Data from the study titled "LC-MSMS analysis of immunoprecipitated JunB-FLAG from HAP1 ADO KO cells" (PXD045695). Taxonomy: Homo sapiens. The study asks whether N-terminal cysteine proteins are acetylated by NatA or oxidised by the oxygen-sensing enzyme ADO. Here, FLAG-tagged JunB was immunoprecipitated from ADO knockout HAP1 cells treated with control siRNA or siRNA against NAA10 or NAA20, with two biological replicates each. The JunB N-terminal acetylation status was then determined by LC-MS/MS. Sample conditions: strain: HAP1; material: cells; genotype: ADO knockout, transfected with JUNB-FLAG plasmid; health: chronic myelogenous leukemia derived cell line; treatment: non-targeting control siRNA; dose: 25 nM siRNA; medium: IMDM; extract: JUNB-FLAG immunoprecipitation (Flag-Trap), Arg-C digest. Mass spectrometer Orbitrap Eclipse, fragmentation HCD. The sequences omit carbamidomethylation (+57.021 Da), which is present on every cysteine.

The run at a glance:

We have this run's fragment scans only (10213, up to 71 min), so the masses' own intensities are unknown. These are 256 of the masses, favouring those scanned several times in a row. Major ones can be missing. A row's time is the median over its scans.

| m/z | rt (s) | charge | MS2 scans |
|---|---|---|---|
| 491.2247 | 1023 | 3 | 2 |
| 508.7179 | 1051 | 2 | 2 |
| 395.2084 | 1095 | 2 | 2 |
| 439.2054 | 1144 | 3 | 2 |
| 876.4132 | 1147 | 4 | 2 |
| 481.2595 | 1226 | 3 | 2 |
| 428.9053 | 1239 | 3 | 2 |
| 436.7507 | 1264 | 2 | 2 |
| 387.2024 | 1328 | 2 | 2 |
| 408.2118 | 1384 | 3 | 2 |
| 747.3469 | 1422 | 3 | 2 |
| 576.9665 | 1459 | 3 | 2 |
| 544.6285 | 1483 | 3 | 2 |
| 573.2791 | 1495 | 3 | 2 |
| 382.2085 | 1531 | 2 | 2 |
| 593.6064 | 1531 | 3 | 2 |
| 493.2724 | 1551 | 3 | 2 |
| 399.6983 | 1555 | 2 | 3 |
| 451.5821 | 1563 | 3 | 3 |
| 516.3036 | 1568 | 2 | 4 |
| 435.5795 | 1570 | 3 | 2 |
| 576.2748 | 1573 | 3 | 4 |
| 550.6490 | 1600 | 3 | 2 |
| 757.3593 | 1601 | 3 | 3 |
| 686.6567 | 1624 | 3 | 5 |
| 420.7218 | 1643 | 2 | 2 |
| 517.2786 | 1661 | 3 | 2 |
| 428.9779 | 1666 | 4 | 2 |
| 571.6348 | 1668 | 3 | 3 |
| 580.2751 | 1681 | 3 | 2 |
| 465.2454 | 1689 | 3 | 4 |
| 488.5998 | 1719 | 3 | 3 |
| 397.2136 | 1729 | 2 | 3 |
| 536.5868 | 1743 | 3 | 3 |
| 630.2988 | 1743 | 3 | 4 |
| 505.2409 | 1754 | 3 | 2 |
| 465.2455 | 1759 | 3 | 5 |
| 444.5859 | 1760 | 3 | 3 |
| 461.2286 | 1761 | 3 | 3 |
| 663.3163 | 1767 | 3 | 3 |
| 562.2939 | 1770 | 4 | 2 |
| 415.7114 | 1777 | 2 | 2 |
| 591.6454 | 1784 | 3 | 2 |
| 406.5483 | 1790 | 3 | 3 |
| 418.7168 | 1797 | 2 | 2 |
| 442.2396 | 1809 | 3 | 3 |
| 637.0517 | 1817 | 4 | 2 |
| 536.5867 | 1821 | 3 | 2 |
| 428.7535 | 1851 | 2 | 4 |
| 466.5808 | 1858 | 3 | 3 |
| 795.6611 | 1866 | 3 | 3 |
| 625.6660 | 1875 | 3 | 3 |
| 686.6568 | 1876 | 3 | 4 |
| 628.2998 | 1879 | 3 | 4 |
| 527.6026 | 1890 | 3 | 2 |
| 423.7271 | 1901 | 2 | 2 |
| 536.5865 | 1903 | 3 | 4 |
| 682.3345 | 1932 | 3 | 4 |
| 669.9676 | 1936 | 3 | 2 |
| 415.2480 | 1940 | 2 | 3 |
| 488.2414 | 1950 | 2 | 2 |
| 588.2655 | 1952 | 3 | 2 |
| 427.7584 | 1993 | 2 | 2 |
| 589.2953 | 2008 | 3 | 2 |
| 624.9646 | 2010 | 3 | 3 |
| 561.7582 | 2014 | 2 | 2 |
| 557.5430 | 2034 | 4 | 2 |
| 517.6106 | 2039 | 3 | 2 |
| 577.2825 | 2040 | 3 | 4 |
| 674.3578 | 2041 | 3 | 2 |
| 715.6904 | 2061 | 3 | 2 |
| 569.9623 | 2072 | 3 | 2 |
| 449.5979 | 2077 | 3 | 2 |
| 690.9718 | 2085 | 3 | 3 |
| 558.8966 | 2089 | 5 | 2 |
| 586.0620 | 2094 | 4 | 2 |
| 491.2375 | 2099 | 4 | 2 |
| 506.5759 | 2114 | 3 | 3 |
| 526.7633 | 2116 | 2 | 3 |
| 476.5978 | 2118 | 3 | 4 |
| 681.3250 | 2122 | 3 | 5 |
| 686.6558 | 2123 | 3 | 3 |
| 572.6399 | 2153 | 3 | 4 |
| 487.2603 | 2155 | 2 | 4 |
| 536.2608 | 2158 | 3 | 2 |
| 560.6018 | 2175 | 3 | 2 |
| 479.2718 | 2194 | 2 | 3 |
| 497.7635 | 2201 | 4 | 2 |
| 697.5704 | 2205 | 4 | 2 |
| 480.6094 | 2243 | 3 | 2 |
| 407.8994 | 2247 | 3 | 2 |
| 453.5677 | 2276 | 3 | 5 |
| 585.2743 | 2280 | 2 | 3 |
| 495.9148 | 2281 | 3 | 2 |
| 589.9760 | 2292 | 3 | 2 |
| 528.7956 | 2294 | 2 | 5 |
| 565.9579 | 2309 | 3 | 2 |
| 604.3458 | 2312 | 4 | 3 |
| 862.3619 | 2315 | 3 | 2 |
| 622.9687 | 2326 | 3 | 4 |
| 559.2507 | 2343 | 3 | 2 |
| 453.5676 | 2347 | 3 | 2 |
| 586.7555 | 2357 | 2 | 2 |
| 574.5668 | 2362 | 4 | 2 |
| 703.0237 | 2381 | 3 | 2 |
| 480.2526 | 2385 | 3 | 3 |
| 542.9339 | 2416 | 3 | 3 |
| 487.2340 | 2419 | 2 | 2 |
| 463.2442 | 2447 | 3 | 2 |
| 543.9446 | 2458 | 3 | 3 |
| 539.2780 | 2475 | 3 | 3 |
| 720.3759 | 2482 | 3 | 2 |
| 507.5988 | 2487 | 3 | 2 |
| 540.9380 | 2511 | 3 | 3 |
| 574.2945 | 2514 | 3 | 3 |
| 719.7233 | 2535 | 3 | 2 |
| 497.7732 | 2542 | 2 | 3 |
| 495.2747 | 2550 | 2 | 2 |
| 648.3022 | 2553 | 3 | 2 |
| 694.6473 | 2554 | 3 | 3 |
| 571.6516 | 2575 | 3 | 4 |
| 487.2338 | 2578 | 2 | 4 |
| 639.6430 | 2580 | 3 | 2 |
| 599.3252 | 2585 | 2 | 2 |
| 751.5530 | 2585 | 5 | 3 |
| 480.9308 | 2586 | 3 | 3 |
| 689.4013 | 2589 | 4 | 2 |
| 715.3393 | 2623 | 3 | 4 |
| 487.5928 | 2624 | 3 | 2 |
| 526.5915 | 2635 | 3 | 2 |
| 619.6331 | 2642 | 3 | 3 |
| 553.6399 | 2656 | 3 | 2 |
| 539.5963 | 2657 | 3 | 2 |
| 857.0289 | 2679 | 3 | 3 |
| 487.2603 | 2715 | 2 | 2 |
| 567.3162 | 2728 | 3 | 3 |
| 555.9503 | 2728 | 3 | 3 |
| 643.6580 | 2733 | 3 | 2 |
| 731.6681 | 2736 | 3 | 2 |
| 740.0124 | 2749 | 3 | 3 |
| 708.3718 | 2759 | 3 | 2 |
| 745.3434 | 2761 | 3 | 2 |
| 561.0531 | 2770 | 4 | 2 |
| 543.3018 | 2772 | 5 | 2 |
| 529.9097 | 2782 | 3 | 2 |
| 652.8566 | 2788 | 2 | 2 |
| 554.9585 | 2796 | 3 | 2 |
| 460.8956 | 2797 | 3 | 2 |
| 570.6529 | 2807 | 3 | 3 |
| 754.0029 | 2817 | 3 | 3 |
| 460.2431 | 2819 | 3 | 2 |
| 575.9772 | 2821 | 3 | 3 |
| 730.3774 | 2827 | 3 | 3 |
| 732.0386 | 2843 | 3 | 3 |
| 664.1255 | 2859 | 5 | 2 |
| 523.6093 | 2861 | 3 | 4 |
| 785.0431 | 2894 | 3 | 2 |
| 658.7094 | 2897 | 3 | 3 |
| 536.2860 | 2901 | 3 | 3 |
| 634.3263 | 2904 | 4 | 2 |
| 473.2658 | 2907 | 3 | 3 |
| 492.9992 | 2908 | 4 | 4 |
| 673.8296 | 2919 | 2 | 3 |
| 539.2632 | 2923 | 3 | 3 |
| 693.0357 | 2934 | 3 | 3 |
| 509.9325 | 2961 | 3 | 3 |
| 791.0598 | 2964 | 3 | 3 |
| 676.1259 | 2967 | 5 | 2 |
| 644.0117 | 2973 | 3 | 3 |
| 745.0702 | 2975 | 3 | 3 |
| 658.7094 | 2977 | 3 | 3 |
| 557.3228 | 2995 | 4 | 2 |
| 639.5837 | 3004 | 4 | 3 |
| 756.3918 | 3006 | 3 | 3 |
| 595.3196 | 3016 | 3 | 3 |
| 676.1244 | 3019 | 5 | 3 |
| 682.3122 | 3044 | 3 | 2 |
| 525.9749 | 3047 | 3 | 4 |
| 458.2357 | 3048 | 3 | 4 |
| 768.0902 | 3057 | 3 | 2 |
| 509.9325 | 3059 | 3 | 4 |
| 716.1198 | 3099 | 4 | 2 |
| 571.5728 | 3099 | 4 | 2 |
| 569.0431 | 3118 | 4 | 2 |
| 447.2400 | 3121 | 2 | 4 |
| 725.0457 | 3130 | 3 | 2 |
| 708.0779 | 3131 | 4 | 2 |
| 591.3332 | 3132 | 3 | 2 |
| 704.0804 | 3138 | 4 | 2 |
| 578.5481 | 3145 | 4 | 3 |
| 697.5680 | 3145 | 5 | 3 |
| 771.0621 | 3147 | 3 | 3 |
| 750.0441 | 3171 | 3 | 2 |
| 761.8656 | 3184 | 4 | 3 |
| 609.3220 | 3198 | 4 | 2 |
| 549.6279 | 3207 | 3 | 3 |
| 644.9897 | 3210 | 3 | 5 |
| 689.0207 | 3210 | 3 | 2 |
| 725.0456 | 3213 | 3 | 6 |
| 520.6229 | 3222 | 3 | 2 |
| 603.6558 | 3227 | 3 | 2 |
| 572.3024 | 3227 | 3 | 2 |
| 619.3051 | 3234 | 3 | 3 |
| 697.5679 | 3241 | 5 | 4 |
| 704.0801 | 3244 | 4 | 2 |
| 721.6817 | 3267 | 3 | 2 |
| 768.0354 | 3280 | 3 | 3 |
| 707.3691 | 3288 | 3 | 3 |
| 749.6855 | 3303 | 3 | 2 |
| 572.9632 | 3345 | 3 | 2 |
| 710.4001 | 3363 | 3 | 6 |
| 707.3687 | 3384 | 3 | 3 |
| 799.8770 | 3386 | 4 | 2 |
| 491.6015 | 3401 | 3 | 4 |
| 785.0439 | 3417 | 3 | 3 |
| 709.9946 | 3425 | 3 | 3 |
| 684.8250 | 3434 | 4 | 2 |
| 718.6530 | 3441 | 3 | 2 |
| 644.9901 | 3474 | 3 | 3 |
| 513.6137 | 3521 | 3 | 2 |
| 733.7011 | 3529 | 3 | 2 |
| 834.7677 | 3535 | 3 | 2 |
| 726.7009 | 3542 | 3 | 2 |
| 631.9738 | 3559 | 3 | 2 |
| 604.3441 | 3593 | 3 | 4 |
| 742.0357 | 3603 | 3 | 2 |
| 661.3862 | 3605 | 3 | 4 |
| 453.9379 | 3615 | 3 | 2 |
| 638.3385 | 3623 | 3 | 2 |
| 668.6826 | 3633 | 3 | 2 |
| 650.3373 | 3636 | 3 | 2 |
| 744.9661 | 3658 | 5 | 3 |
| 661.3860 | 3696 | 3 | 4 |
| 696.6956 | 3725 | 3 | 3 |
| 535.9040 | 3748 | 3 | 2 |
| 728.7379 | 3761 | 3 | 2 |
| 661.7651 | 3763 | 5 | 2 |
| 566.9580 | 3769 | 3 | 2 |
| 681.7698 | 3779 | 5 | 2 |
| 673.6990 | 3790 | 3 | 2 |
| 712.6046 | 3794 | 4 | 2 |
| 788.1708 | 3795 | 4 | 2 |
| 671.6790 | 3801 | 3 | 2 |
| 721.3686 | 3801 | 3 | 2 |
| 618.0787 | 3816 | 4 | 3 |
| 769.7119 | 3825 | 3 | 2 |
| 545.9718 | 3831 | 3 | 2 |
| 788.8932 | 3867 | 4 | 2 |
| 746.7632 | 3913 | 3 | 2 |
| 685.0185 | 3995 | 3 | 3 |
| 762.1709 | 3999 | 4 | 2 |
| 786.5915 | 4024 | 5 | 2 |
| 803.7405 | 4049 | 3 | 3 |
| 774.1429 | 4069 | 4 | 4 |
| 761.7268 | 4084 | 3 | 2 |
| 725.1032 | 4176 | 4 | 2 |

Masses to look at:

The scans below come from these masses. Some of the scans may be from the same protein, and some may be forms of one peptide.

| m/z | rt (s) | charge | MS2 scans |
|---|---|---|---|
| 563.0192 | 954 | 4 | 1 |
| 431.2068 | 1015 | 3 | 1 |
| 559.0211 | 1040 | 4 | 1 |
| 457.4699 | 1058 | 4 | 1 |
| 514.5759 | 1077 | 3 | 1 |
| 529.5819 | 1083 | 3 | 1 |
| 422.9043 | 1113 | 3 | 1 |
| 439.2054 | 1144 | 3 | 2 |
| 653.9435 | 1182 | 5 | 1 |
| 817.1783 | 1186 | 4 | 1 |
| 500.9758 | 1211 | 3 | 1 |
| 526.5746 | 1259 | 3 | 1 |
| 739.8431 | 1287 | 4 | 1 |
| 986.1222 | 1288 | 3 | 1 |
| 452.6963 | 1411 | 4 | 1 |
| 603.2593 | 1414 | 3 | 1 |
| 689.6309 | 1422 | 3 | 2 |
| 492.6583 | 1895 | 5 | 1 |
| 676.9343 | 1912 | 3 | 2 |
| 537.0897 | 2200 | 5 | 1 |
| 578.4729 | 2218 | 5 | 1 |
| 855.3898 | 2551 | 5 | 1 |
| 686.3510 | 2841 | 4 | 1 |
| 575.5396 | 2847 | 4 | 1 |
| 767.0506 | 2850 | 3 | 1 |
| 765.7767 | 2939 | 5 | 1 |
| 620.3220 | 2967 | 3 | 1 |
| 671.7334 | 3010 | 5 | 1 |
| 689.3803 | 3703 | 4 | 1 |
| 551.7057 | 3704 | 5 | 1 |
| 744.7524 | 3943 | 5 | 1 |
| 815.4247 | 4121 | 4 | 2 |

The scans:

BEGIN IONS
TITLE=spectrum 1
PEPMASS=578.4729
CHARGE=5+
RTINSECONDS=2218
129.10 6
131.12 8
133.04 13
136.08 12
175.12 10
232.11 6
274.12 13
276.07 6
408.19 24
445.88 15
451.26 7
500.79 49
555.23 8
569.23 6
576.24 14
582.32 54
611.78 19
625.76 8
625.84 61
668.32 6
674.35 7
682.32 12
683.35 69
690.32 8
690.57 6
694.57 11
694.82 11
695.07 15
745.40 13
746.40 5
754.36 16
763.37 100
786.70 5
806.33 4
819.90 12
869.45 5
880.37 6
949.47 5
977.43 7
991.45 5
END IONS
Match: LCEKCDGKCVICDSYVRPCTLVR
Estimated probability: 99%
Source protein: PHD finger-like domain-containing protein 5A (PHF5A, Q7RTV0)
Ions assigned:
| m/z | ion |
|---|---|
| 763.37 | y12++ |
| 683.35 | y11++ |
| 625.84 | y10++ |
| 582.32 | y9++ |
| 500.79 | y8++ |
| 754.36 | y12-H2O++ |
| 576.24 | b9++ |
| 745.40 | y6 |
| 274.12 | b2 |
| 133.04 | imm. C(cam) |
| 682.32 | b11++ |
| 819.90 | y13++ |
| 136.08 | imm. Y |
| 175.12 | y1 |
| 674.35 | y11-H2O++ |
| 451.26 | y7++ |
| 276.07 | internal-CD |
| 949.47 | y15++ |
| 869.45 | y14++ |
| 991.45 | b8 |
| 786.70 | y19+++ |
| 806.33 | b6 |

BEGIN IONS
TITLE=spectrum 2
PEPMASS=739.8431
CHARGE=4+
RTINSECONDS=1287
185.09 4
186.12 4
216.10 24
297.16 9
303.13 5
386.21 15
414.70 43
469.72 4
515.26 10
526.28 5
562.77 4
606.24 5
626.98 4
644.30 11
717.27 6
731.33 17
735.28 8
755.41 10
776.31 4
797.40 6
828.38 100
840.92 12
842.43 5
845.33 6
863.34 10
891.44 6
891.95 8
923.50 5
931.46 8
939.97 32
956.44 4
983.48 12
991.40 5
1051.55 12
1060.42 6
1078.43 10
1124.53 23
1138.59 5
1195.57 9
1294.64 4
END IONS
Match: SQSSDTEQQSPTSGGGKVAPAQPSEEGPGR
Estimated probability: 99%
Source protein: Eukaryotic translation initiation factor 4B (EIF4B, P23588)
Ions assigned:
| m/z | ion |
|---|---|
| 828.38 | y8 |
| 414.70 | y8++ |
| 939.97 | y20++ |
| 216.10 | b2 |
| 1124.53 | y11 |
| 731.33 | y7 |
| 386.21 | y4 |
| 983.48 | y21++ |
| 840.92 | y18++ |
| 644.30 | y6 |
| 1078.43 | b10 |
| 863.34 | b8 |
| 515.26 | y5 |
| 1195.57 | y12 |
| 297.16 | internal-PAQ |
| 931.46 | y20-NH3++ |
| 891.95 | y19++ M+1 |
| 735.28 | b7 |
| 717.27 | b7-H2O |
| 1060.42 | b10-H2O |
| 891.44 | y19++ |
| 845.33 | b8-H2O |
| 797.40 | y17++ |
| 303.13 | b3 |
| 991.40 | b9 |
| 606.24 | b6 |
| 1294.64 | y13 |
| 185.09 | internal-SP |
| 186.12 | internal-GK |
| 626.98 | y20+++ |
| 469.72 | y9-H2O++ |
| 562.77 | y11++ |
| 956.44 | y9 |

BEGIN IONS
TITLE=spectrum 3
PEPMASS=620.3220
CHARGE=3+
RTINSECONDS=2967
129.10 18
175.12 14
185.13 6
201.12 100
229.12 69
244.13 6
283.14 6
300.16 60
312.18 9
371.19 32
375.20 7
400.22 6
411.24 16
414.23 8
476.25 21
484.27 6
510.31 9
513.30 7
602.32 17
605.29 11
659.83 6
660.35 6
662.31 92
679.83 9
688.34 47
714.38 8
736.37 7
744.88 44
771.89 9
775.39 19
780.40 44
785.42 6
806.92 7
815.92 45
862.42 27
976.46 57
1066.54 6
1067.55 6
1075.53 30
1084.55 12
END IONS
Match: DLAALGDKVNSLGETAER
Estimated probability: 99%
Source protein: Spectrin alpha chain, non-erythrocytic 1 (SPTAN1, Q13813)
Ions assigned:
| m/z | ion |
|---|---|
| 201.12 | a2 |
| 662.31 | y6 |
| 229.12 | b2 |
| 300.16 | b3 |
| 976.46 | y9 |
| 688.34 | y13++ |
| 815.92 | y16++ |
| 744.88 | y14++ |
| 780.40 | y15++ |
| 371.19 | b4 |
| 1075.53 | y10 |
| 862.42 | y8 |
| 476.25 | y4 |
| 775.39 | y7 |
| 602.32 | y11++ |
| 175.12 | y1 |
| 1084.55 | b11 |
| 605.29 | y5 |
| 679.83 | y13-NH3++ |
| 771.89 | y15-NH3++ |
| 414.23 | internal-LGDK |
| 806.92 | y16-H2O++ |
| 736.37 | y14-NH3++ |
| 375.20 | y3 |
| 1067.55 | b11-H2O M+1 |
| 1066.54 | b11-H2O |
| 400.22 | internal-GDKV |
| 659.83 | y12++ |
| 484.27 | b5 |
| 244.13 | internal-DK |
| 185.13 | internal-LA |

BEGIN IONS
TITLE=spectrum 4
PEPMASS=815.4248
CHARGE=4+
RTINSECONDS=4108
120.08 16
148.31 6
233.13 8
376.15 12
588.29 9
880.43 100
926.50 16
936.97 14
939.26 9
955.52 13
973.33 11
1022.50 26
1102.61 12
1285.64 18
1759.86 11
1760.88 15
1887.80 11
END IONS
Match: LPKSPPYTAFLGNLPYDVTEESIKEFFR
Estimated probability: 90%
Source protein: Eukaryotic translation initiation factor 4B (EIF4B, P23588)
Ions assigned:
| m/z | ion |
|---|---|
| 880.43 | y14++ |
| 1022.50 | y17++ |
| 1285.64 | y10 |
| 926.50 | y7 |
| 120.08 | imm. F |
| 936.97 | y15++ |
| 955.52 | b9 |
| 1102.61 | b10 |
| 1759.86 | y14 |

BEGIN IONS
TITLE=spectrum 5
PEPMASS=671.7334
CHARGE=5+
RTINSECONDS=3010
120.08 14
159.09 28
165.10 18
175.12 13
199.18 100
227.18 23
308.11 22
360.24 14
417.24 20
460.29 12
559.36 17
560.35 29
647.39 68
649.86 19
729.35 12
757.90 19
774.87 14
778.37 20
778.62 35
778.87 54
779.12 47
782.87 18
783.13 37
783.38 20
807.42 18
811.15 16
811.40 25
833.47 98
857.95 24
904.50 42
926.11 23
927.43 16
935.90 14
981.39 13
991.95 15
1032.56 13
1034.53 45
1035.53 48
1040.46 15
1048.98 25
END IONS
Match: LIQSHPESAEDLQEKCTELNQAWSSLGKR
Estimated probability: 90%
Source protein: Spectrin alpha chain, non-erythrocytic 1 (SPTAN1, Q13813)
Ions assigned:
| m/z | ion |
|---|---|
| 199.18 | a2 |
| 833.47 | y7 |
| 647.39 | y6 |
| 904.50 | y8 |
| 560.35 | y5 |
| 159.09 | imm. W |
| 227.18 | b2 |
| 926.11 | y24+++ |
| 417.24 | y7++ |
| 360.24 | y3 |
| 175.12 | y1 |
| 1032.56 | y9 |

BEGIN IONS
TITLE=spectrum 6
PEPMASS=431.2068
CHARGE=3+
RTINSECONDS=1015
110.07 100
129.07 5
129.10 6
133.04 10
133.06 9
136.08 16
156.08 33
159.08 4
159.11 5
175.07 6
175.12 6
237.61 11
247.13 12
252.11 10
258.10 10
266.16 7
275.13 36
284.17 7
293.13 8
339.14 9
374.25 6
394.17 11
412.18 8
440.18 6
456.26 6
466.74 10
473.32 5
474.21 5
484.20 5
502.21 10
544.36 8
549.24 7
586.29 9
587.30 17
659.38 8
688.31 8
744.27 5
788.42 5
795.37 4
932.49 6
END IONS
Match: GACAGSEDAVKAR
Estimated probability: 90%
Source protein: Spectrin alpha chain, non-erythrocytic 1 (SPTAN1, Q13813)
Ions assigned:
| m/z | ion |
|---|---|
| 133.04 | imm. C(cam) |
| 466.74 | y9++ |
| 659.38 | y6 |
| 544.36 | y5 |
| 175.12 | y1 |
| 374.25 | y3 |
| 932.49 | y9 |
| 788.42 | y7 |
| 473.32 | y4 |
| 129.07 | b2 |

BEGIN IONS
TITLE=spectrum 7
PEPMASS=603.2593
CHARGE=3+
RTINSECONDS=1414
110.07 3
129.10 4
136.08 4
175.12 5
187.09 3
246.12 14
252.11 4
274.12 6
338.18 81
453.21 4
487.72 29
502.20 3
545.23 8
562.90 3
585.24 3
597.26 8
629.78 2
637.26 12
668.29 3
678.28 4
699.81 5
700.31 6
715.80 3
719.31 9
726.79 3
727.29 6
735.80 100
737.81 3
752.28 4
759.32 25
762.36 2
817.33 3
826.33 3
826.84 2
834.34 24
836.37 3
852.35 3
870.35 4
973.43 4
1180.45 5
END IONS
Match: SWSSRDDYSRDDYR
Estimated probability: 90%
Source protein: Eukaryotic translation initiation factor 4B (EIF4B, P23588)
Ions assigned:
| m/z | ion |
|---|---|
| 735.80 | b12++ |
| 338.18 | y2 |
| 487.72 | y7++ |
| 759.32 | y12-NH3++ |
| 834.34 | b7 |
| 246.12 | a2 |
| 719.31 | b6 |
| 597.26 | precursor-H2O+++ |
| 545.23 | y8++ |
| 274.12 | b2 |
| 727.29 | b12-H2O++ M+1 |
| 175.12 | y1 |
| 453.21 | y3 |
| 136.08 | imm. Y |
| 678.28 | b11++ |
| 726.79 | b12-H2O++ |
| 715.80 | y11-NH3++ |
| 817.33 | b13++ |

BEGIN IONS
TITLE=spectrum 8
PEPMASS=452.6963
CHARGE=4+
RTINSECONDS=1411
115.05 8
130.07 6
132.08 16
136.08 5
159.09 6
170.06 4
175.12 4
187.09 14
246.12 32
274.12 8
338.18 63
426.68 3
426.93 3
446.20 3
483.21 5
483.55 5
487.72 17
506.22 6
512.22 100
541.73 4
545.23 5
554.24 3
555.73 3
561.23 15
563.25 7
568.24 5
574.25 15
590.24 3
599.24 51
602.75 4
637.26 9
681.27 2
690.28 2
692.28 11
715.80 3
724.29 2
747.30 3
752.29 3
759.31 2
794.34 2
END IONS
The same neutral mass as scan 7, in a different charge state and at about the same time. The peaks in common include that scan's b2, y1, y2, y7++ and y8++.
Match: SWSSRDDYSRDDYR
Estimated probability: 99%
Source protein: Eukaryotic translation initiation factor 4B (EIF4B, P23588)
Ions assigned:
| m/z | ion |
|---|---|
| 512.22 | y12+++ |
| 338.18 | y2 |
| 246.12 | a2 |
| 487.72 | y7++ |
| 574.25 | y13+++ |
| 274.12 | b2 |
| 159.09 | imm. W |
| 483.55 | y11+++ M+1 |
| 568.24 | y4 |
| 545.23 | y8++ |
| 483.21 | y11+++ |
| 136.08 | imm. Y |
| 175.12 | y1 |
| 602.75 | y9++ |
| 446.20 | internal-SSRD |
| 715.80 | y11-NH3++ |
| 794.34 | y6-NH3 |
| 759.31 | y12-NH3++ |

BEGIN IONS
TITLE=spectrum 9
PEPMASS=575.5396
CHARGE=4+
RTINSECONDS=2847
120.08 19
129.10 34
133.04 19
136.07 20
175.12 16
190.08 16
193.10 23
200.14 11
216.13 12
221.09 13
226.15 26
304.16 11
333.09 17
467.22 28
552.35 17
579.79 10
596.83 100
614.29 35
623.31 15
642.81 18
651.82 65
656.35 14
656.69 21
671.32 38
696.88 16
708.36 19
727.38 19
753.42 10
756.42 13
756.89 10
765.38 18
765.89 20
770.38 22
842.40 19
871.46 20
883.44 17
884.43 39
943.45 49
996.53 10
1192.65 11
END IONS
Match: DGCPKIVNLGSSKTDLFYER
Estimated probability: 99%
Source protein: PHD finger-like domain-containing protein 5A (PHF5A, Q7RTV0)
Ions assigned:
| m/z | ion |
|---|---|
| 651.82 | y11++ |
| 943.45 | y7 |
| 884.43 | b8 |
| 671.32 | b6 |
| 614.29 | y4 |
| 467.22 | y3 |
| 226.15 | internal-PK |
| 770.38 | b7 |
| 656.69 | y17+++ M+1 |
| 765.89 | y13++ M+1 |
| 136.07 | imm. Y |
| 871.46 | y15++ |
| 727.38 | y5 |
| 133.04 | imm. C(cam) |
| 120.08 | imm. F |
| 708.36 | y12++ |
| 842.40 | y6 |
| 765.38 | y13++ |
| 642.81 | y11-H2O++ |
| 333.09 | b3 |
| 552.35 | internal-PKIVN |
| 175.12 | y1 |
| 623.31 | y10++ |
| 656.35 | y17+++ |
| 216.13 | internal-SK |
| 304.16 | y2 |
| 579.79 | y9++ |

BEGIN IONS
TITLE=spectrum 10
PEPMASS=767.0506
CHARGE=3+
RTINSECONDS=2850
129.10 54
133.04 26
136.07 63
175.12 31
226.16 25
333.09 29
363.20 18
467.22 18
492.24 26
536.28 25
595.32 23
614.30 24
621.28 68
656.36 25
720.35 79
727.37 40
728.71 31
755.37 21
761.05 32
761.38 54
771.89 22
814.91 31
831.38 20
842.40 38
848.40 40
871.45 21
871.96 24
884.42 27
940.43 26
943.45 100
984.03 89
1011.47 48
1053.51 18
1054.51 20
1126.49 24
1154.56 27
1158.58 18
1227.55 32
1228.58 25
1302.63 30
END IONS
The same neutral mass as scan 9, at another charge and at about the same time. The peaks in common include that scan's y1, y3, y4, y5, y6, y7, y15++ and y17+++.
Match: DGCPKIVNLGSSKTDLFYER
Estimated probability: 99%
Source protein: PHD finger-like domain-containing protein 5A (PHF5A, Q7RTV0)
Ions assigned:
| m/z | ion |
|---|---|
| 943.45 | y7 |
| 984.03 | y17++ |
| 136.07 | imm. Y |
| 761.38 | precursor-NH3+++ |
| 727.37 | y5 |
| 842.40 | y6 |
| 761.05 | precursor-H2O+++ |
| 175.12 | y1 |
| 814.91 | y14++ |
| 728.71 | y19+++ |
| 1302.63 | y11 |
| 333.09 | b3 |
| 884.42 | b8 |
| 133.04 | imm. C(cam) |
| 226.16 | internal-PK |
| 536.28 | y8++ |
| 656.36 | y17+++ |
| 871.96 | y15++ M+1 |
| 614.30 | y4 |
| 871.45 | y15++ |
| 1054.51 | y8-NH3 |
| 1158.58 | y9 |
| 467.22 | y3 |
Likely interfering peptide: QITAQAWDGTTDYQVEETSR (3+), giving y3 363.20, y4 492.24, y5 621.28, y6 720.35, y7 848.40, y8 1011.47, y9 1126.49, y10 1227.55

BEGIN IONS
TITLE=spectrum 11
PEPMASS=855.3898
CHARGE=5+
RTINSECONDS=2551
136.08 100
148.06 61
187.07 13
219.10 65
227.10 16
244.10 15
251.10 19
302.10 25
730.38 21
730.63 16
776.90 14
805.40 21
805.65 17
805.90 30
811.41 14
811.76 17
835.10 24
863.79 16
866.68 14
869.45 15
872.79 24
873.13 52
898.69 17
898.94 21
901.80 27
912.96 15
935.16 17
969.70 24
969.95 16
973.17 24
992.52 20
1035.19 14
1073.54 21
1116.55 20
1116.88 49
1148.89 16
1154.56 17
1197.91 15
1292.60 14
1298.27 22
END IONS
Match: SAPEPKKPEENPASKFSSASKYAALSVDGEDENEGEDYAE
Estimated probability: 90%
Source protein: Eukaryotic translation initiation factor 4B (EIF4B, P23588)
Ions assigned:
| m/z | ion |
|---|---|
| 136.08 | imm. Y |
| 219.10 | y2 |
| 148.06 | y1 |
| 873.13 | b25+++ M+1 |
| 1116.88 | b32+++ M+1 |
| 901.80 | b26+++ |
| 302.10 | internal-DGE |
| 835.10 | b24+++ |
| 872.79 | b25+++ |
| 973.17 | b28+++ |
| 1073.54 | b31+++ |
| 1116.55 | b32+++ |
| 1154.56 | b33+++ |
| 227.10 | internal-PE |
| 912.96 | b17++ |
| 869.45 | b16++ |
| 244.10 | internal-EN |
| 1035.19 | b30+++ |
| 811.41 | b23+++ |
| 187.07 | internal-GE |

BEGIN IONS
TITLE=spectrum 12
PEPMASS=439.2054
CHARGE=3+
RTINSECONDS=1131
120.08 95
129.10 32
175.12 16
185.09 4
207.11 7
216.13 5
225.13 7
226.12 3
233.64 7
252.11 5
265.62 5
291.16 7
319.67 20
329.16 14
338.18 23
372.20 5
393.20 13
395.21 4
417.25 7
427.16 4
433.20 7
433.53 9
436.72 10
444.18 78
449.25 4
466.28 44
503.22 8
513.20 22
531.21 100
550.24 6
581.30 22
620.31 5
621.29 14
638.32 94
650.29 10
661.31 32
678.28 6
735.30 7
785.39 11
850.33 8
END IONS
Match: RGDDSFGDKYR
Estimated probability: 99%
Source protein: Eukaryotic translation initiation factor 4B (EIF4B, P23588)
Ions assigned:
| m/z | ion |
|---|---|
| 531.21 | b5 |
| 120.08 | imm. F |
| 638.32 | y5 |
| 444.18 | b4 |
| 466.28 | y3 |
| 338.18 | y2 |
| 513.20 | b5-H2O |
| 581.30 | y4 |
| 319.67 | y5++ |
| 175.12 | y1 |
| 329.16 | b3 |
| 393.20 | y6++ |
| 785.39 | y6 |
| 436.72 | y7++ |
| 650.29 | a6 |
| 433.53 | precursor-NH3+++ |
| 850.33 | b8 |
| 503.22 | a5 |
| 233.64 | y3++ |
| 225.13 | y3-NH3++ |
| 735.30 | b7 |
| 291.16 | y4++ |
| 433.20 | precursor-H2O+++ |
| 678.28 | b6 |
| 620.31 | y5-H2O |
| 427.16 | b4-NH3 |
| 449.25 | y3-NH3 |

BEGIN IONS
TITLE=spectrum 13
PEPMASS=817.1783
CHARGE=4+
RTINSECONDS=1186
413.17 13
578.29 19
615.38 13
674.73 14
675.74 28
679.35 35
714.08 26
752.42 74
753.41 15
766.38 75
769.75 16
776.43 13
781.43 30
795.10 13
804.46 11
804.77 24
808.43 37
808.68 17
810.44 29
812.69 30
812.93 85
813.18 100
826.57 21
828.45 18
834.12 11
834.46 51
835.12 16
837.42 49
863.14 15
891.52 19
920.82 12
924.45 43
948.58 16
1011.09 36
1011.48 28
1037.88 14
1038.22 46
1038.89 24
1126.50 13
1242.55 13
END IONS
Match: GPPQRPKLNLKPRSTPKEDDSSASTSQSTR
Estimated probability: 90%
Source protein: Eukaryotic translation initiation factor 4B (EIF4B, P23588)
Ions assigned:
| m/z | ion |
|---|---|
| 813.18 | precursor-NH3++++ M+1 |
| 812.93 | precursor-NH3++++ |
| 766.38 | y7 |
| 752.42 | b20+++ |
| 837.42 | y8 |
| 1038.22 | y28+++ M+1 |
| 924.45 | y9 |
| 679.35 | y6 |
| 781.43 | b21+++ |
| 812.69 | precursor-H2O++++ |
| 810.44 | b22+++ |
| 1011.48 | y10 |
| 675.74 | b18+++ |
| 714.08 | b19+++ |
| 578.29 | y5 |
| 948.58 | b17++ |
| 863.14 | b24+++ |
| 1037.88 | y28+++ |
| 1126.50 | y11 |
| 615.38 | b11++ |
| 834.12 | b23+++ |

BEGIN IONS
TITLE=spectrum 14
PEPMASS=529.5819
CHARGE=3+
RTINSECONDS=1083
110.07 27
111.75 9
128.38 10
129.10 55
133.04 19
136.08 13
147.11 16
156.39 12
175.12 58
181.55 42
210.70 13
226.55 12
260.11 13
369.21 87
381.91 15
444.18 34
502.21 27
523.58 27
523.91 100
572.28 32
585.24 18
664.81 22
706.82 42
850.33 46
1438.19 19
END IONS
Compared with scan 12, this peptide measures about 271.13 Da heavier. Recurring here: scan 12's b4, b8 and y1. Shifted by that mass, divided by the ion's charge: scan 12's y3++ to 369.21 (y5++ here), y7++ to 572.28 (y9++ here).
Match: RGDDSFGDKYRDR
Estimated probability: 90%
Source protein: Eukaryotic translation initiation factor 4B (EIF4B, P23588)
Ions assigned:
| m/z | ion |
|---|---|
| 523.91 | precursor-NH3+++ |
| 369.21 | y5++ |
| 175.12 | y1 |
| 850.33 | b8 |
| 706.82 | b12++ |
| 444.18 | b4 |
| 572.28 | y9++ |
| 523.58 | precursor-H2O+++ |
| 136.08 | imm. Y |

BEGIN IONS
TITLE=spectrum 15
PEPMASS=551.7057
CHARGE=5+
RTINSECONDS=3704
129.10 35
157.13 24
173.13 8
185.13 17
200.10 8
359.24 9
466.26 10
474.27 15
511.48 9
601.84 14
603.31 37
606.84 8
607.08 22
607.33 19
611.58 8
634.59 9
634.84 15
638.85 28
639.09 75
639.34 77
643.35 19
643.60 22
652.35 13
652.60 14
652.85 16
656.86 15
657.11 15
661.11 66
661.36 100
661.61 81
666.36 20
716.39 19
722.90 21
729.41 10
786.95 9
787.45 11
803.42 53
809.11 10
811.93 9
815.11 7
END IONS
Match: LAQQEKQEQVKIESLAKSLEDALR
Estimated probability: 90%
Source protein: MICOS complex subunit MIC60 (IMMT, Q16891)
Ions assigned:
| m/z | ion |
|---|---|
| 803.42 | y7 |
| 603.31 | y5 |
| 157.13 | a2 |
| 722.90 | y13++ |
| 666.36 | y12++ |
| 716.39 | y6 |
| 185.13 | b2 |
| 474.27 | y4 |
| 601.84 | y11++ |
| 787.45 | y14++ M+1 |
| 466.26 | y8++ |
| 359.24 | y3 |
| 786.95 | y14++ |

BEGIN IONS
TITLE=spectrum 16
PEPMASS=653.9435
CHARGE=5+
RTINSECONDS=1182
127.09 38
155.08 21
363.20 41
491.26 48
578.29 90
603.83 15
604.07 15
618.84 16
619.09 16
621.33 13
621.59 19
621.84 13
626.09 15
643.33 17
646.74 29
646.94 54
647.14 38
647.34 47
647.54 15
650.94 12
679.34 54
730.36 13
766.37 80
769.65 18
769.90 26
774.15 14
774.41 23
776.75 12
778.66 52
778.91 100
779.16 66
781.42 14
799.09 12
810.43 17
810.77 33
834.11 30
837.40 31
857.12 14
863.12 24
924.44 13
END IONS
The same neutral mass as scan 13, at another charge and at about the same time. Recurring here: scan 13's b22+++, b23+++, b24+++, y5, y6, y7, y8 and y9.
Match: GPPQRPKLNLKPRSTPKEDDSSASTSQSTR
Estimated probability: 90%
Source protein: Eukaryotic translation initiation factor 4B (EIF4B, P23588)
Ions assigned:
| m/z | ion |
|---|---|
| 578.29 | y5 |
| 766.37 | y7 |
| 679.34 | y6 |
| 491.26 | y4 |
| 363.20 | y3 |
| 127.09 | a2 |
| 810.77 | b22+++ M+1 |
| 837.40 | y8 |
| 834.11 | b23+++ |
| 863.12 | b24+++ |
| 155.08 | b2 |
| 810.43 | b22+++ |
| 781.42 | b21+++ |
| 924.44 | y9 |

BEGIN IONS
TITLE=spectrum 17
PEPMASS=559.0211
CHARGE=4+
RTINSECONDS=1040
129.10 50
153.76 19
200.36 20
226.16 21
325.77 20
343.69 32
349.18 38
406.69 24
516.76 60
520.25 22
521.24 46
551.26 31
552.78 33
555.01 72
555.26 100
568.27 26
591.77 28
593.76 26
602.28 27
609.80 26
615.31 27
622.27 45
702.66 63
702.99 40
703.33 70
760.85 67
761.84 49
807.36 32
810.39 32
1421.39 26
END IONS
Match: KDENKVDGMNAPKGQTGNSSR
Estimated probability: 60%
Competing matches: anything else, 40%
Source protein: Eukaryotic translation initiation factor 4B (EIF4B, P23588), if the peptide is right
Ions assigned:
| m/z | ion |
|---|---|
| 349.18 | y3 |
| 615.31 | b5 |
| 406.69 | b7-NH3++ |
| 520.25 | y5 |

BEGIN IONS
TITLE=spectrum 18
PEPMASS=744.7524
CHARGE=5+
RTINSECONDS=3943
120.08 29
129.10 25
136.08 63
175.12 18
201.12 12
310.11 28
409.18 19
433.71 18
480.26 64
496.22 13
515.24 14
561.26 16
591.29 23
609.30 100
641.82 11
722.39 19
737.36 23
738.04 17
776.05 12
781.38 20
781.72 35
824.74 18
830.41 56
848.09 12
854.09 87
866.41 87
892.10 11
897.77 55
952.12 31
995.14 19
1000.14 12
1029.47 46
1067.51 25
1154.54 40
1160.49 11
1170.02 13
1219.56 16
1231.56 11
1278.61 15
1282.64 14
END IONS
Match: DGHVSLQEYMAFMISRETENVKSSEEIESAFR
Estimated probability: 99%
Source protein: Spectrin alpha chain, non-erythrocytic 1 (SPTAN1, Q13813)
Ions assigned:
| m/z | ion |
|---|---|
| 609.30 | b6 |
| 866.41 | b8 |
| 854.09 | y22+++ |
| 480.26 | y4 |
| 136.08 | imm. Y |
| 830.41 | y21+++ |
| 897.77 | y23+++ |
| 1029.47 | b9 |
| 1154.54 | y10 |
| 781.72 | y20+++ M+1 |
| 952.12 | y24+++ |
| 120.08 | imm. F |
| 310.11 | b3 |
| 1067.51 | y9 |
| 737.36 | b7 |
| 591.29 | b6-H2O |
| 781.38 | y20+++ |
| 409.18 | b4 |
| 995.14 | y25+++ |
| 722.39 | y6 |
| 433.71 | b8++ |
| 175.12 | y1 |
| 1219.56 | b21++ |
| 515.24 | b9++ |
| 1282.64 | y11 |
| 496.22 | b5 |
| 1170.02 | b20++ |
| 201.12 | internal-SL |
| 641.82 | y11++ |
| 1160.49 | b10 |

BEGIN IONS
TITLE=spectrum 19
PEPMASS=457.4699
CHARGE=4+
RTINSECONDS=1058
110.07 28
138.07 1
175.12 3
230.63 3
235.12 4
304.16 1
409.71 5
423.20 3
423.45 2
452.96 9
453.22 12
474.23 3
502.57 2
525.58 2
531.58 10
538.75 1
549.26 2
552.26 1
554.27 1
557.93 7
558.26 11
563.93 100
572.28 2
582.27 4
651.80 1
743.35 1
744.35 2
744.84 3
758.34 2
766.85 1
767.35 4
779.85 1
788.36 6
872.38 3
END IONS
Match: HPSWRSEETQERER
Estimated probability: 99%
Source protein: Eukaryotic translation initiation factor 4B (EIF4B, P23588)
Ions assigned:
| m/z | ion |
|---|---|
| 563.93 | y13+++ |
| 110.07 | imm. H |
| 453.22 | precursor-NH3++++ |
| 531.58 | y12+++ |
| 452.96 | precursor-H2O++++ |
| 788.36 | y12-NH3++ |
| 409.71 | y6++ |
| 235.12 | b2 |
| 582.27 | y9++ |
| 744.84 | y11-NH3++ |
| 175.12 | y1 |
| 474.23 | y7++ |
| 423.20 | y13++++ |
| 230.63 | y3++ |
| 423.45 | y13++++ M+1 |
| 502.57 | y11+++ |
| 572.28 | y4-NH3 |
| 744.35 | y11-H2O++ |
| 743.35 | internal-PSWRSE |
| 651.80 | y10-NH3++ |
| 304.16 | y2 |
| 538.75 | y8++ |

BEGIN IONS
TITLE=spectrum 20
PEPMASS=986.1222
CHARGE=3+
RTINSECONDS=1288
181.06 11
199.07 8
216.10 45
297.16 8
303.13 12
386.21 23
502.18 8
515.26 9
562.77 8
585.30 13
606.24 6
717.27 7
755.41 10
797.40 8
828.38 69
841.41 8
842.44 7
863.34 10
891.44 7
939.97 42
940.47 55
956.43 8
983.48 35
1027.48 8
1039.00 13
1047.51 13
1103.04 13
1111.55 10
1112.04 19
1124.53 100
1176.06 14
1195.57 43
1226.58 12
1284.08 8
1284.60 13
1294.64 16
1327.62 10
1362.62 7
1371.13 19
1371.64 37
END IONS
Same neutral mass as scan 2, in a different charge state and at about the same time. The peaks in common include scan 2's y11, y11++, y12, y13, y17++, y19++, y20++ and y21++.
Match: SQSSDTEQQSPTSGGGKVAPAQPSEEGPGR
Estimated probability: 99%
Source protein: Eukaryotic translation initiation factor 4B (EIF4B, P23588)
Ions assigned:
| m/z | ion |
|---|---|
| 1124.53 | y11 |
| 828.38 | y8 |
| 940.47 | y20++ M+1 |
| 216.10 | b2 |
| 1195.57 | y12 |
| 939.97 | y20++ |
| 1371.64 | y28++ M+1 |
| 983.48 | y21++ |
| 386.21 | y4 |
| 1112.04 | y23++ M+1 |
| 1371.13 | y28++ |
| 1294.64 | y13 |
| 1176.06 | y24++ |
| 1039.00 | y22-NH3++ |
| 1103.04 | y23-NH3++ |
| 1047.51 | y22++ |
| 303.13 | b3 |
| 1226.58 | y25++ |
| 1327.62 | y27++ |
| 863.34 | b8 |
| 1111.55 | y23++ |
| 515.26 | y5 |
| 199.07 | b2-NH3 |
| 297.16 | internal-PAQ |
| 562.77 | y11++ |
| 797.40 | y17++ |
| 1027.48 | y10 |
| 956.43 | y9 |
| 717.27 | b7-H2O |
| 891.44 | y19++ |
| 1362.62 | y28-NH3++ |
| 606.24 | b6 |

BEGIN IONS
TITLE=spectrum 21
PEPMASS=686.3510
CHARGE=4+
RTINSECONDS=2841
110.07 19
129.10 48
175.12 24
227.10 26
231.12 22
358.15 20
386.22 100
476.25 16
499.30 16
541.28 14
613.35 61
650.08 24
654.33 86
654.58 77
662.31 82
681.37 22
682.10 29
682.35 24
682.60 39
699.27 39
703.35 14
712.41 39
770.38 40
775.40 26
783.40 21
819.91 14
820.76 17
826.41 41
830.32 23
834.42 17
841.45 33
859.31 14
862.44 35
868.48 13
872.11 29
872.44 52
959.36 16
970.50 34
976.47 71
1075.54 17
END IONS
Relative to scan 3, this peptide measures about 883.43 Da heavier. The peaks in common include that scan's y1, y4, y6, y7, y8, y9 and y10.
Match: KHEGFERDLAALGDKVNSLGETAER
Estimated probability: 90%
Source protein: Spectrin alpha chain, non-erythrocytic 1 (SPTAN1, Q13813)
Ions assigned:
| m/z | ion |
|---|---|
| 654.33 | y24++++ |
| 662.31 | y6 |
| 654.58 | y24++++ M+1 |
| 976.47 | y9 |
| 872.44 | y24+++ M+1 |
| 826.41 | y23+++ |
| 770.38 | b14++ |
| 682.60 | precursor-NH3++++ M+2 |
| 862.44 | y8 |
| 682.10 | precursor-NH3++++ |
| 872.11 | y24+++ |
| 775.40 | y7 |
| 175.12 | y1 |
| 682.35 | precursor-NH3++++ M+1 |
| 783.40 | y22+++ |
| 110.07 | imm. H |
| 834.42 | b15++ |
| 1075.54 | y10 |
| 476.25 | y4 |

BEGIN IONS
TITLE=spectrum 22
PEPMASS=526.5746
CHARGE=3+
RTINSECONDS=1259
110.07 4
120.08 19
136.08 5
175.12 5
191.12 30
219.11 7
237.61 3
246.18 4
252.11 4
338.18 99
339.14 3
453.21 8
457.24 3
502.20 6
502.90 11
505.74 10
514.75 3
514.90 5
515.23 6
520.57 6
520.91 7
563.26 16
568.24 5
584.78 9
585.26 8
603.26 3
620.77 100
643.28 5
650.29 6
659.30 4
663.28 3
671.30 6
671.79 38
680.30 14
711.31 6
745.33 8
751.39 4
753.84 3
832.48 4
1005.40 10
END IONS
Match: AFGSGYRRDDDYR
Estimated probability: 99%
Source protein: Eukaryotic translation initiation factor 4B (EIF4B, P23588)
Ions assigned:
| m/z | ion |
|---|---|
| 620.77 | b11++ |
| 338.18 | y2 |
| 671.79 | y11-NH3++ |
| 191.12 | a2 |
| 120.08 | imm. F |
| 563.26 | b10++ |
| 680.30 | y11++ |
| 502.90 | y12+++ |
| 505.74 | b9++ |
| 745.33 | y12-NH3++ |
| 453.21 | y3 |
| 219.11 | b2 |
| 520.91 | precursor-H2O+++ M+1 |
| 520.57 | precursor-H2O+++ |
| 671.30 | y11-H2O++ |
| 175.12 | y1 |
| 136.08 | imm. Y |
| 568.24 | y4 |
| 643.28 | y10-NH3++ |
| 753.84 | y12++ |

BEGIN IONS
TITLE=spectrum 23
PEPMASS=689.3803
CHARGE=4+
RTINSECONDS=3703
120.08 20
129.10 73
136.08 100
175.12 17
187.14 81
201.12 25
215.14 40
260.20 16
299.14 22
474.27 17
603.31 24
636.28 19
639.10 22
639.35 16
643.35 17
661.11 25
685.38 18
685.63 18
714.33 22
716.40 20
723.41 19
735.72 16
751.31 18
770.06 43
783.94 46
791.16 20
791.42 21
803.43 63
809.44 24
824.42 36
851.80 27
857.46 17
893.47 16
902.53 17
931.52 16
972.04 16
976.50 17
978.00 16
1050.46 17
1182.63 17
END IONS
The same neutral mass as scan 15, at another charge and at about the same time. Shared peaks include that scan's y4, y5, y6 and y7.
Match: LAQQEKQEQVKIESLAKSLEDALR
Estimated probability: 90%
Source protein: MICOS complex subunit MIC60 (IMMT, Q16891)
Ions assigned:
| m/z | ion |
|---|---|
| 803.43 | y7 |
| 661.11 | y23++++ |
| 603.31 | y5 |
| 716.40 | y6 |
| 474.27 | y4 |
| 1182.63 | b10 |
| 175.12 | y1 |
| 643.35 | y22++++ |
| 857.46 | y22+++ |
| 931.52 | y8 |

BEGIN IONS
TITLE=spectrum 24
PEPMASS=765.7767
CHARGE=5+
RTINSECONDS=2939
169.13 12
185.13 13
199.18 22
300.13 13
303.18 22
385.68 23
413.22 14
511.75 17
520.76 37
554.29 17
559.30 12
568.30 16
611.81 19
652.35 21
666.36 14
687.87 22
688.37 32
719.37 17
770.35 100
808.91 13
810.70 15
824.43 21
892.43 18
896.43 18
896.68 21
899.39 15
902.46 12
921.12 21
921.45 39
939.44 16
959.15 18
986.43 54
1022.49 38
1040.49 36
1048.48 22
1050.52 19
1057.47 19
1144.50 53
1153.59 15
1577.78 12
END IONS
Match: LIQSHPESAEDLQEKCTELNQAWSSLGKRADQR
Estimated probability: 60%
Competing matches: anything else, 40%
Source protein: Spectrin alpha chain, non-erythrocytic 1 (SPTAN1, Q13813), if the peptide is right
Ions assigned:
| m/z | ion |
|---|---|
| 921.45 | y16-NH3++ |
| 688.37 | y12++ M+1 |
| 1048.48 | b18++ |
| 303.18 | y2 |
| 199.18 | a2 |
| 687.87 | y12++ |
| 652.35 | y11++ |
| 1050.52 | y27+++ |
| 808.91 | y14++ |
| 559.30 | y10++ |
Likely interfering peptide: THINSLSADTLSASEPMELSGH (3+), giving y3 300.13, y4 413.22, b6 666.36, y7 770.35, b8 824.43, y8 899.39, y9 986.43, b10 1040.49, y10 1057.47, y11 1144.50, b11 1153.59

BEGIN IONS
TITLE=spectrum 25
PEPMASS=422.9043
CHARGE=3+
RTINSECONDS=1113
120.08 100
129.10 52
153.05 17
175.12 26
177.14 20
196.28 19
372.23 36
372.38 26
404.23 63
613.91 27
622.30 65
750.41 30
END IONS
Match: FQKIKSMAASR
Estimated probability: 90%
Source protein: Spectrin alpha chain, non-erythrocytic 1 (SPTAN1, Q13813)
Ions assigned:
| m/z | ion |
|---|---|
| 120.08 | imm. F |
| 622.30 | y6 |
| 404.23 | b3 |
| 750.41 | y7 |
| 175.12 | y1 |

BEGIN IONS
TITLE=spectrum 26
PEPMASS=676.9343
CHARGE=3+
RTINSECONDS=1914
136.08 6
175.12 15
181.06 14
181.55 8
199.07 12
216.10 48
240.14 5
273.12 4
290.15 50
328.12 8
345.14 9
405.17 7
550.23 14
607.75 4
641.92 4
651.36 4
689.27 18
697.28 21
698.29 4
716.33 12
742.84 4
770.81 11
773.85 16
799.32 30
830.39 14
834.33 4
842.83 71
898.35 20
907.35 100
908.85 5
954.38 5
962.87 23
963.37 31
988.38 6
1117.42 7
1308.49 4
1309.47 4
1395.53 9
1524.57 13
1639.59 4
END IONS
Match: SQESGYYDRMDYEDDR
Estimated probability: 99%
Source protein: Matrin-3 (MATR3, P43243)
Ions assigned:
| m/z | ion |
|---|---|
| 907.35 | y14++ |
| 842.83 | y13++ |
| 290.15 | y2 |
| 216.10 | b2 |
| 963.37 | y15-NH3++ M+1 |
| 799.32 | y12++ |
| 962.87 | y15-NH3++ |
| 697.28 | y5 |
| 898.35 | y14-H2O++ |
| 689.27 | y10++ |
| 175.12 | y1 |
| 550.23 | y8++ |
| 199.07 | b2-NH3 |
| 770.81 | y11++ |
| 345.14 | b3 |
| 328.12 | b3-NH3 |
| 405.17 | y3 |
| 136.08 | imm. Y |
| 273.12 | y2-NH3 |
| 607.75 | y9++ |

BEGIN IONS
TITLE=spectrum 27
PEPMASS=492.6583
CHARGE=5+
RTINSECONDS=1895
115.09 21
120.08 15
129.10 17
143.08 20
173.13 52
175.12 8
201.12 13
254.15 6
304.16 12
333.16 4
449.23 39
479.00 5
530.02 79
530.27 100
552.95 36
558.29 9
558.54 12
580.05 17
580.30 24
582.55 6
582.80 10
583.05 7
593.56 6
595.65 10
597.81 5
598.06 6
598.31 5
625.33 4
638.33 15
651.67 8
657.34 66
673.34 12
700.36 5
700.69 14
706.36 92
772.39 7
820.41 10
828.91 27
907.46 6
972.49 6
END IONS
Match: AASIFGGAKPVDTAAREREVEER
Estimated probability: 90%
Source protein: Eukaryotic translation initiation factor 4B (EIF4B, P23588)
Ions assigned:
| m/z | ion |
|---|---|
| 706.36 | y19+++ |
| 657.34 | y18+++ |
| 173.13 | internal-SI-CO |
| 449.23 | y11+++ |
| 552.95 | y14+++ |
| 828.91 | y14++ |
| 115.09 | a2 |
| 143.08 | b2 |
| 120.08 | imm. F |
| 638.33 | y17+++ |
| 201.12 | internal-SI |
| 673.34 | y11++ |
| 304.16 | y2 |
| 820.41 | y14-NH3++ |
| 595.65 | y15+++ |
| 175.12 | y1 |
| 333.16 | internal-FGGA |

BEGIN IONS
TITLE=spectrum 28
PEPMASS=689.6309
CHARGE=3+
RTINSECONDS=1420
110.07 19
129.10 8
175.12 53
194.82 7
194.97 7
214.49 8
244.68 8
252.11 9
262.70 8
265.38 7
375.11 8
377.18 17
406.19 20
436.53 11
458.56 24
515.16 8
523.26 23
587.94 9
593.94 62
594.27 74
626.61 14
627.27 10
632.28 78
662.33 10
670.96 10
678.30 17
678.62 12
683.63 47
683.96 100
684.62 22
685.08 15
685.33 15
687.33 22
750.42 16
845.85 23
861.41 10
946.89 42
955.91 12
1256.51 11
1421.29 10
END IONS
Match: GDDSFGDKYRDRYDSDR
Estimated probability: 90%
Source protein: Eukaryotic translation initiation factor 4B (EIF4B, P23588)
Ions assigned:
| m/z | ion |
|---|---|
| 683.96 | precursor-NH3+++ |
| 632.28 | y15+++ |
| 594.27 | y14+++ M+1 |
| 593.94 | y14+++ |
| 175.12 | y1 |
| 683.63 | precursor-H2O+++ |
| 946.89 | b16++ |
| 845.85 | b14++ |
| 687.33 | y10++ |
| 406.19 | y6++ |
| 377.18 | y3 |
| 1256.51 | b11 |

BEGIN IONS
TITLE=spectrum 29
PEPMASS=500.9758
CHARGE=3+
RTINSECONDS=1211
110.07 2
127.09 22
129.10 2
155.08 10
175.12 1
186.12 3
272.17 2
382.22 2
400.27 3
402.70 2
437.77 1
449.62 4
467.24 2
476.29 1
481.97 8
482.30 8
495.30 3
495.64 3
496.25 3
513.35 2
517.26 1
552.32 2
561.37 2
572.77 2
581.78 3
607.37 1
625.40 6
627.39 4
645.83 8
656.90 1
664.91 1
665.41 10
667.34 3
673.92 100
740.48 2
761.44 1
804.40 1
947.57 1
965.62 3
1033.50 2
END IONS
Match: GPPQRPKLNLKPR
Estimated probability: 99%
Source protein: Eukaryotic translation initiation factor 4B (EIF4B, P23588)
Ions assigned:
| m/z | ion |
|---|---|
| 673.92 | y11++ |
| 127.09 | a2 |
| 155.08 | b2 |
| 665.41 | y11-NH3++ |
| 482.30 | y12+++ M+1 |
| 481.97 | y12+++ |
| 625.40 | y10++ |
| 449.62 | y11+++ |
| 627.39 | y5 |
| 495.64 | precursor-NH3+++ M+1 |
| 965.62 | y8 |
| 495.30 | precursor-NH3+++ |
| 400.27 | y3 |
| 513.35 | y4 |
| 561.37 | y9++ |
| 272.17 | y2 |
| 382.22 | internal-PQR |
| 740.48 | y6 |
| 607.37 | internal-PQRPK |
| 761.44 | b7 |
| 437.77 | b8++ |
| 175.12 | y1 |

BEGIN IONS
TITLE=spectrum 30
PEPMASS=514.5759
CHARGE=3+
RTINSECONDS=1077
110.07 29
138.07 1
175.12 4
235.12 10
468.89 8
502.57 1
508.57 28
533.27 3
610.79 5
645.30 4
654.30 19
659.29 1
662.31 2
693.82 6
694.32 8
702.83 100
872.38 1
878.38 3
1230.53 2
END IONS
Compared with scan 19, the neutral mass is about 285.14 Da lighter. Shared peaks include that scan's b2 and y1. Shifted by that mass, divided by the ion's charge: scan 19's y13+++ to 468.89 (y11+++ here).
Match: HPSWRSEETQER
Estimated probability: 99%
Source protein: Eukaryotic translation initiation factor 4B (EIF4B, P23588)
Ions assigned:
| m/z | ion |
|---|---|
| 702.83 | y11++ |
| 110.07 | imm. H |
| 508.57 | precursor-H2O+++ |
| 654.30 | y10++ |
| 235.12 | b2 |
| 468.89 | y11+++ |
| 694.32 | y11-NH3++ |
| 693.82 | y11-H2O++ |
| 610.79 | y9++ |
| 645.30 | y10-H2O++ |
| 175.12 | y1 |
| 878.38 | y7 |
| 533.27 | y4 |
| 662.31 | y5 |

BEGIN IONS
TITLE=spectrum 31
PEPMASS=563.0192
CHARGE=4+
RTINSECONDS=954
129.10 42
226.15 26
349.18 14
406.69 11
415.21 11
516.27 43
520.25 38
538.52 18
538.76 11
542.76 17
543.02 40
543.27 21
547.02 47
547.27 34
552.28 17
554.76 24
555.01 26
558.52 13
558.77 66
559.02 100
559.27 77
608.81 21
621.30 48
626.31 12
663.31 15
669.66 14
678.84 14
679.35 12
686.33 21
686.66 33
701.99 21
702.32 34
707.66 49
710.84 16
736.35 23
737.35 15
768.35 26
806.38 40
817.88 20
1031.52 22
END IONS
Match: KDENKVDGM[Oxidation]NAPKGQTGNSSR
Estimated probability: 99%
Source protein: Eukaryotic translation initiation factor 4B (EIF4B, P23588)
Ions assigned:
| m/z | ion |
|---|---|
| 559.02 | precursor-NH3++++ M+1 |
| 559.27 | precursor-NH3++++ M+2 |
| 558.77 | precursor-NH3++++ |
| 707.66 | y20+++ |
| 621.30 | y6 |
| 547.02 | precursor-CH4SO++++ |
| 516.27 | y10++ |
| 806.38 | y8 |
| 520.25 | y5 |
| 547.27 | precursor-CH4SO++++ M+1 |
| 702.32 | y14-NH3++ |
| 226.15 | internal-PK |
| 768.35 | y15++ |
| 736.35 | y15-CH4SO++ |
| 1031.52 | y10 |
| 608.81 | y12++ |
| 543.27 | y11-NH3++ |
| 817.88 | y16++ |
| 710.84 | y14++ |
| 663.31 | b19+++ |
| 678.84 | y14-CH4SO++ |
| 349.18 | y3 |
| 558.52 | precursor-H2O++++ |
| 626.31 | y18+++ |
| 406.69 | b7-NH3++ |
| 415.21 | b7++ |

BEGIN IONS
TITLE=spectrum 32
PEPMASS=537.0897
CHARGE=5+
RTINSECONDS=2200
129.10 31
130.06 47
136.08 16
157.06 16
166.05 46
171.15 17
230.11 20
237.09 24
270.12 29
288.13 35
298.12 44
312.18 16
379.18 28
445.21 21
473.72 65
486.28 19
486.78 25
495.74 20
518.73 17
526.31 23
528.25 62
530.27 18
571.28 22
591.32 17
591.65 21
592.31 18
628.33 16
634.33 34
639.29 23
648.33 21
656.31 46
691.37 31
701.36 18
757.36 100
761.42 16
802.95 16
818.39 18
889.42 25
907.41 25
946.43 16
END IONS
Match: ESAPLKGKALGKEEIALGGGGFCVHR
Estimated probability: 60%
Competing matches: anything else, 40%
Source protein: Protein KHNYN (KHNYN, O15037), if the peptide is right
Ions assigned:
| m/z | ion |
|---|---|
| 473.72 | y9++ |
| 889.42 | y8 |
| 571.28 | y4 |
| 445.21 | y8++ |
| 530.27 | y10++ |
| 946.43 | y9 |
| 312.18 | y2 |
| 802.95 | b16-H2O++ |

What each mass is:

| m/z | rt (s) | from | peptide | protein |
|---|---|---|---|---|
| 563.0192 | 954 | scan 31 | KDENKVDGM[Oxidation]NAPKGQTGNSSR | EIF4B |
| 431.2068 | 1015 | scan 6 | GACAGSEDAVKAR | SPTAN1 |
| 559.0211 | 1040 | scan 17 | KDENKVDGMNAPKGQTGNSSR (uncertain) | EIF4B, if the peptide is right |
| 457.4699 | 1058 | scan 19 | HPSWRSEETQERER | EIF4B |
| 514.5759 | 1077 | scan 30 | HPSWRSEETQER | EIF4B |
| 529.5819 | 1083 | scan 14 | RGDDSFGDKYRDR | EIF4B |
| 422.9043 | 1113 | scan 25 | FQKIKSMAASR | SPTAN1 |
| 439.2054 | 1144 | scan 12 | RGDDSFGDKYR | EIF4B |
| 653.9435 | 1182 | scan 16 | GPPQRPKLNLKPRSTPKEDDSSASTSQSTR | EIF4B |
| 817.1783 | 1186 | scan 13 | GPPQRPKLNLKPRSTPKEDDSSASTSQSTR | EIF4B |
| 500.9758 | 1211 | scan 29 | GPPQRPKLNLKPR | EIF4B |
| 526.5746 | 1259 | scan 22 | AFGSGYRRDDDYR | EIF4B |
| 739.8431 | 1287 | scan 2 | SQSSDTEQQSPTSGGGKVAPAQPSEEGPGR | EIF4B |
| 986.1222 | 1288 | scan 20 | SQSSDTEQQSPTSGGGKVAPAQPSEEGPGR | EIF4B |
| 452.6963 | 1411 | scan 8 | SWSSRDDYSRDDYR | EIF4B |
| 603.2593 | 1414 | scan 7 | SWSSRDDYSRDDYR | EIF4B |
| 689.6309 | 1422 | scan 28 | GDDSFGDKYRDRYDSDR | EIF4B |
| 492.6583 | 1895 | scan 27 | AASIFGGAKPVDTAAREREVEER | EIF4B |
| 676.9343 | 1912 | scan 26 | SQESGYYDRMDYEDDR | MATR3 |
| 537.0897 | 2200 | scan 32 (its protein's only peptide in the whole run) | ESAPLKGKALGKEEIALGGGGFCVHR (uncertain) | KHNYN, if the peptide is right (rests on one peptide) |
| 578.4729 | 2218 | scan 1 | LCEKCDGKCVICDSYVRPCTLVR | PHF5A |
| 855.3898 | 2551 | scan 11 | SAPEPKKPEENPASKFSSASKYAALSVDGEDENEGEDYAE | EIF4B |
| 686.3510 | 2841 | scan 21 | KHEGFERDLAALGDKVNSLGETAER | SPTAN1 |
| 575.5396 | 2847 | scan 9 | DGCPKIVNLGSSKTDLFYER | PHF5A |
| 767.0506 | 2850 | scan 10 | DGCPKIVNLGSSKTDLFYER | PHF5A |
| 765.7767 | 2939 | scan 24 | LIQSHPESAEDLQEKCTELNQAWSSLGKRADQR (uncertain) | SPTAN1, if the peptide is right |
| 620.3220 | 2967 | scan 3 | DLAALGDKVNSLGETAER | SPTAN1 |
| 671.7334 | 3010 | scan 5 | LIQSHPESAEDLQEKCTELNQAWSSLGKR | SPTAN1 |
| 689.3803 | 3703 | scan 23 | LAQQEKQEQVKIESLAKSLEDALR | IMMT |
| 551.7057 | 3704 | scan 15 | LAQQEKQEQVKIESLAKSLEDALR | IMMT |
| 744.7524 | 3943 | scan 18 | DGHVSLQEYMAFMISRETENVKSSEEIESAFR | SPTAN1 |
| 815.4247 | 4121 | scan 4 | LPKSPPYTAFLGNLPYDVTEESIKEFFR | EIF4B |

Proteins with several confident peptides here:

- Scans 1, 9 and 10: 2 peptides of PHD finger-like domain-containing protein 5A (PHF5A, Q7RTV0). These scans cover residues 22-44 and 83-102 of its 110 residues.
- Scans 2, 4, 7, 8, 11, 12, 13, 14, 16, 19, 20, 22, 27, 28, 29, 30 and 31: 14 peptides of Eukaryotic translation initiation factor 4B (EIF4B, P23588). These scans cover residues 90-117, 215-232, 280-292, 309-322, 327-379, 404-417, 495-545 and 572-611 of its 611 residues. Scan 17 may belong here too.
- Scans 3, 5, 6, 18, 21 and 25: 6 peptides of Spectrin alpha chain, non-erythrocytic 1 (SPTAN1, Q13813). These scans cover residues 1274-1327, 1620-1632, 1746-1756 and 2383-2414 of its 2472 residues. Scan 24 may belong here too.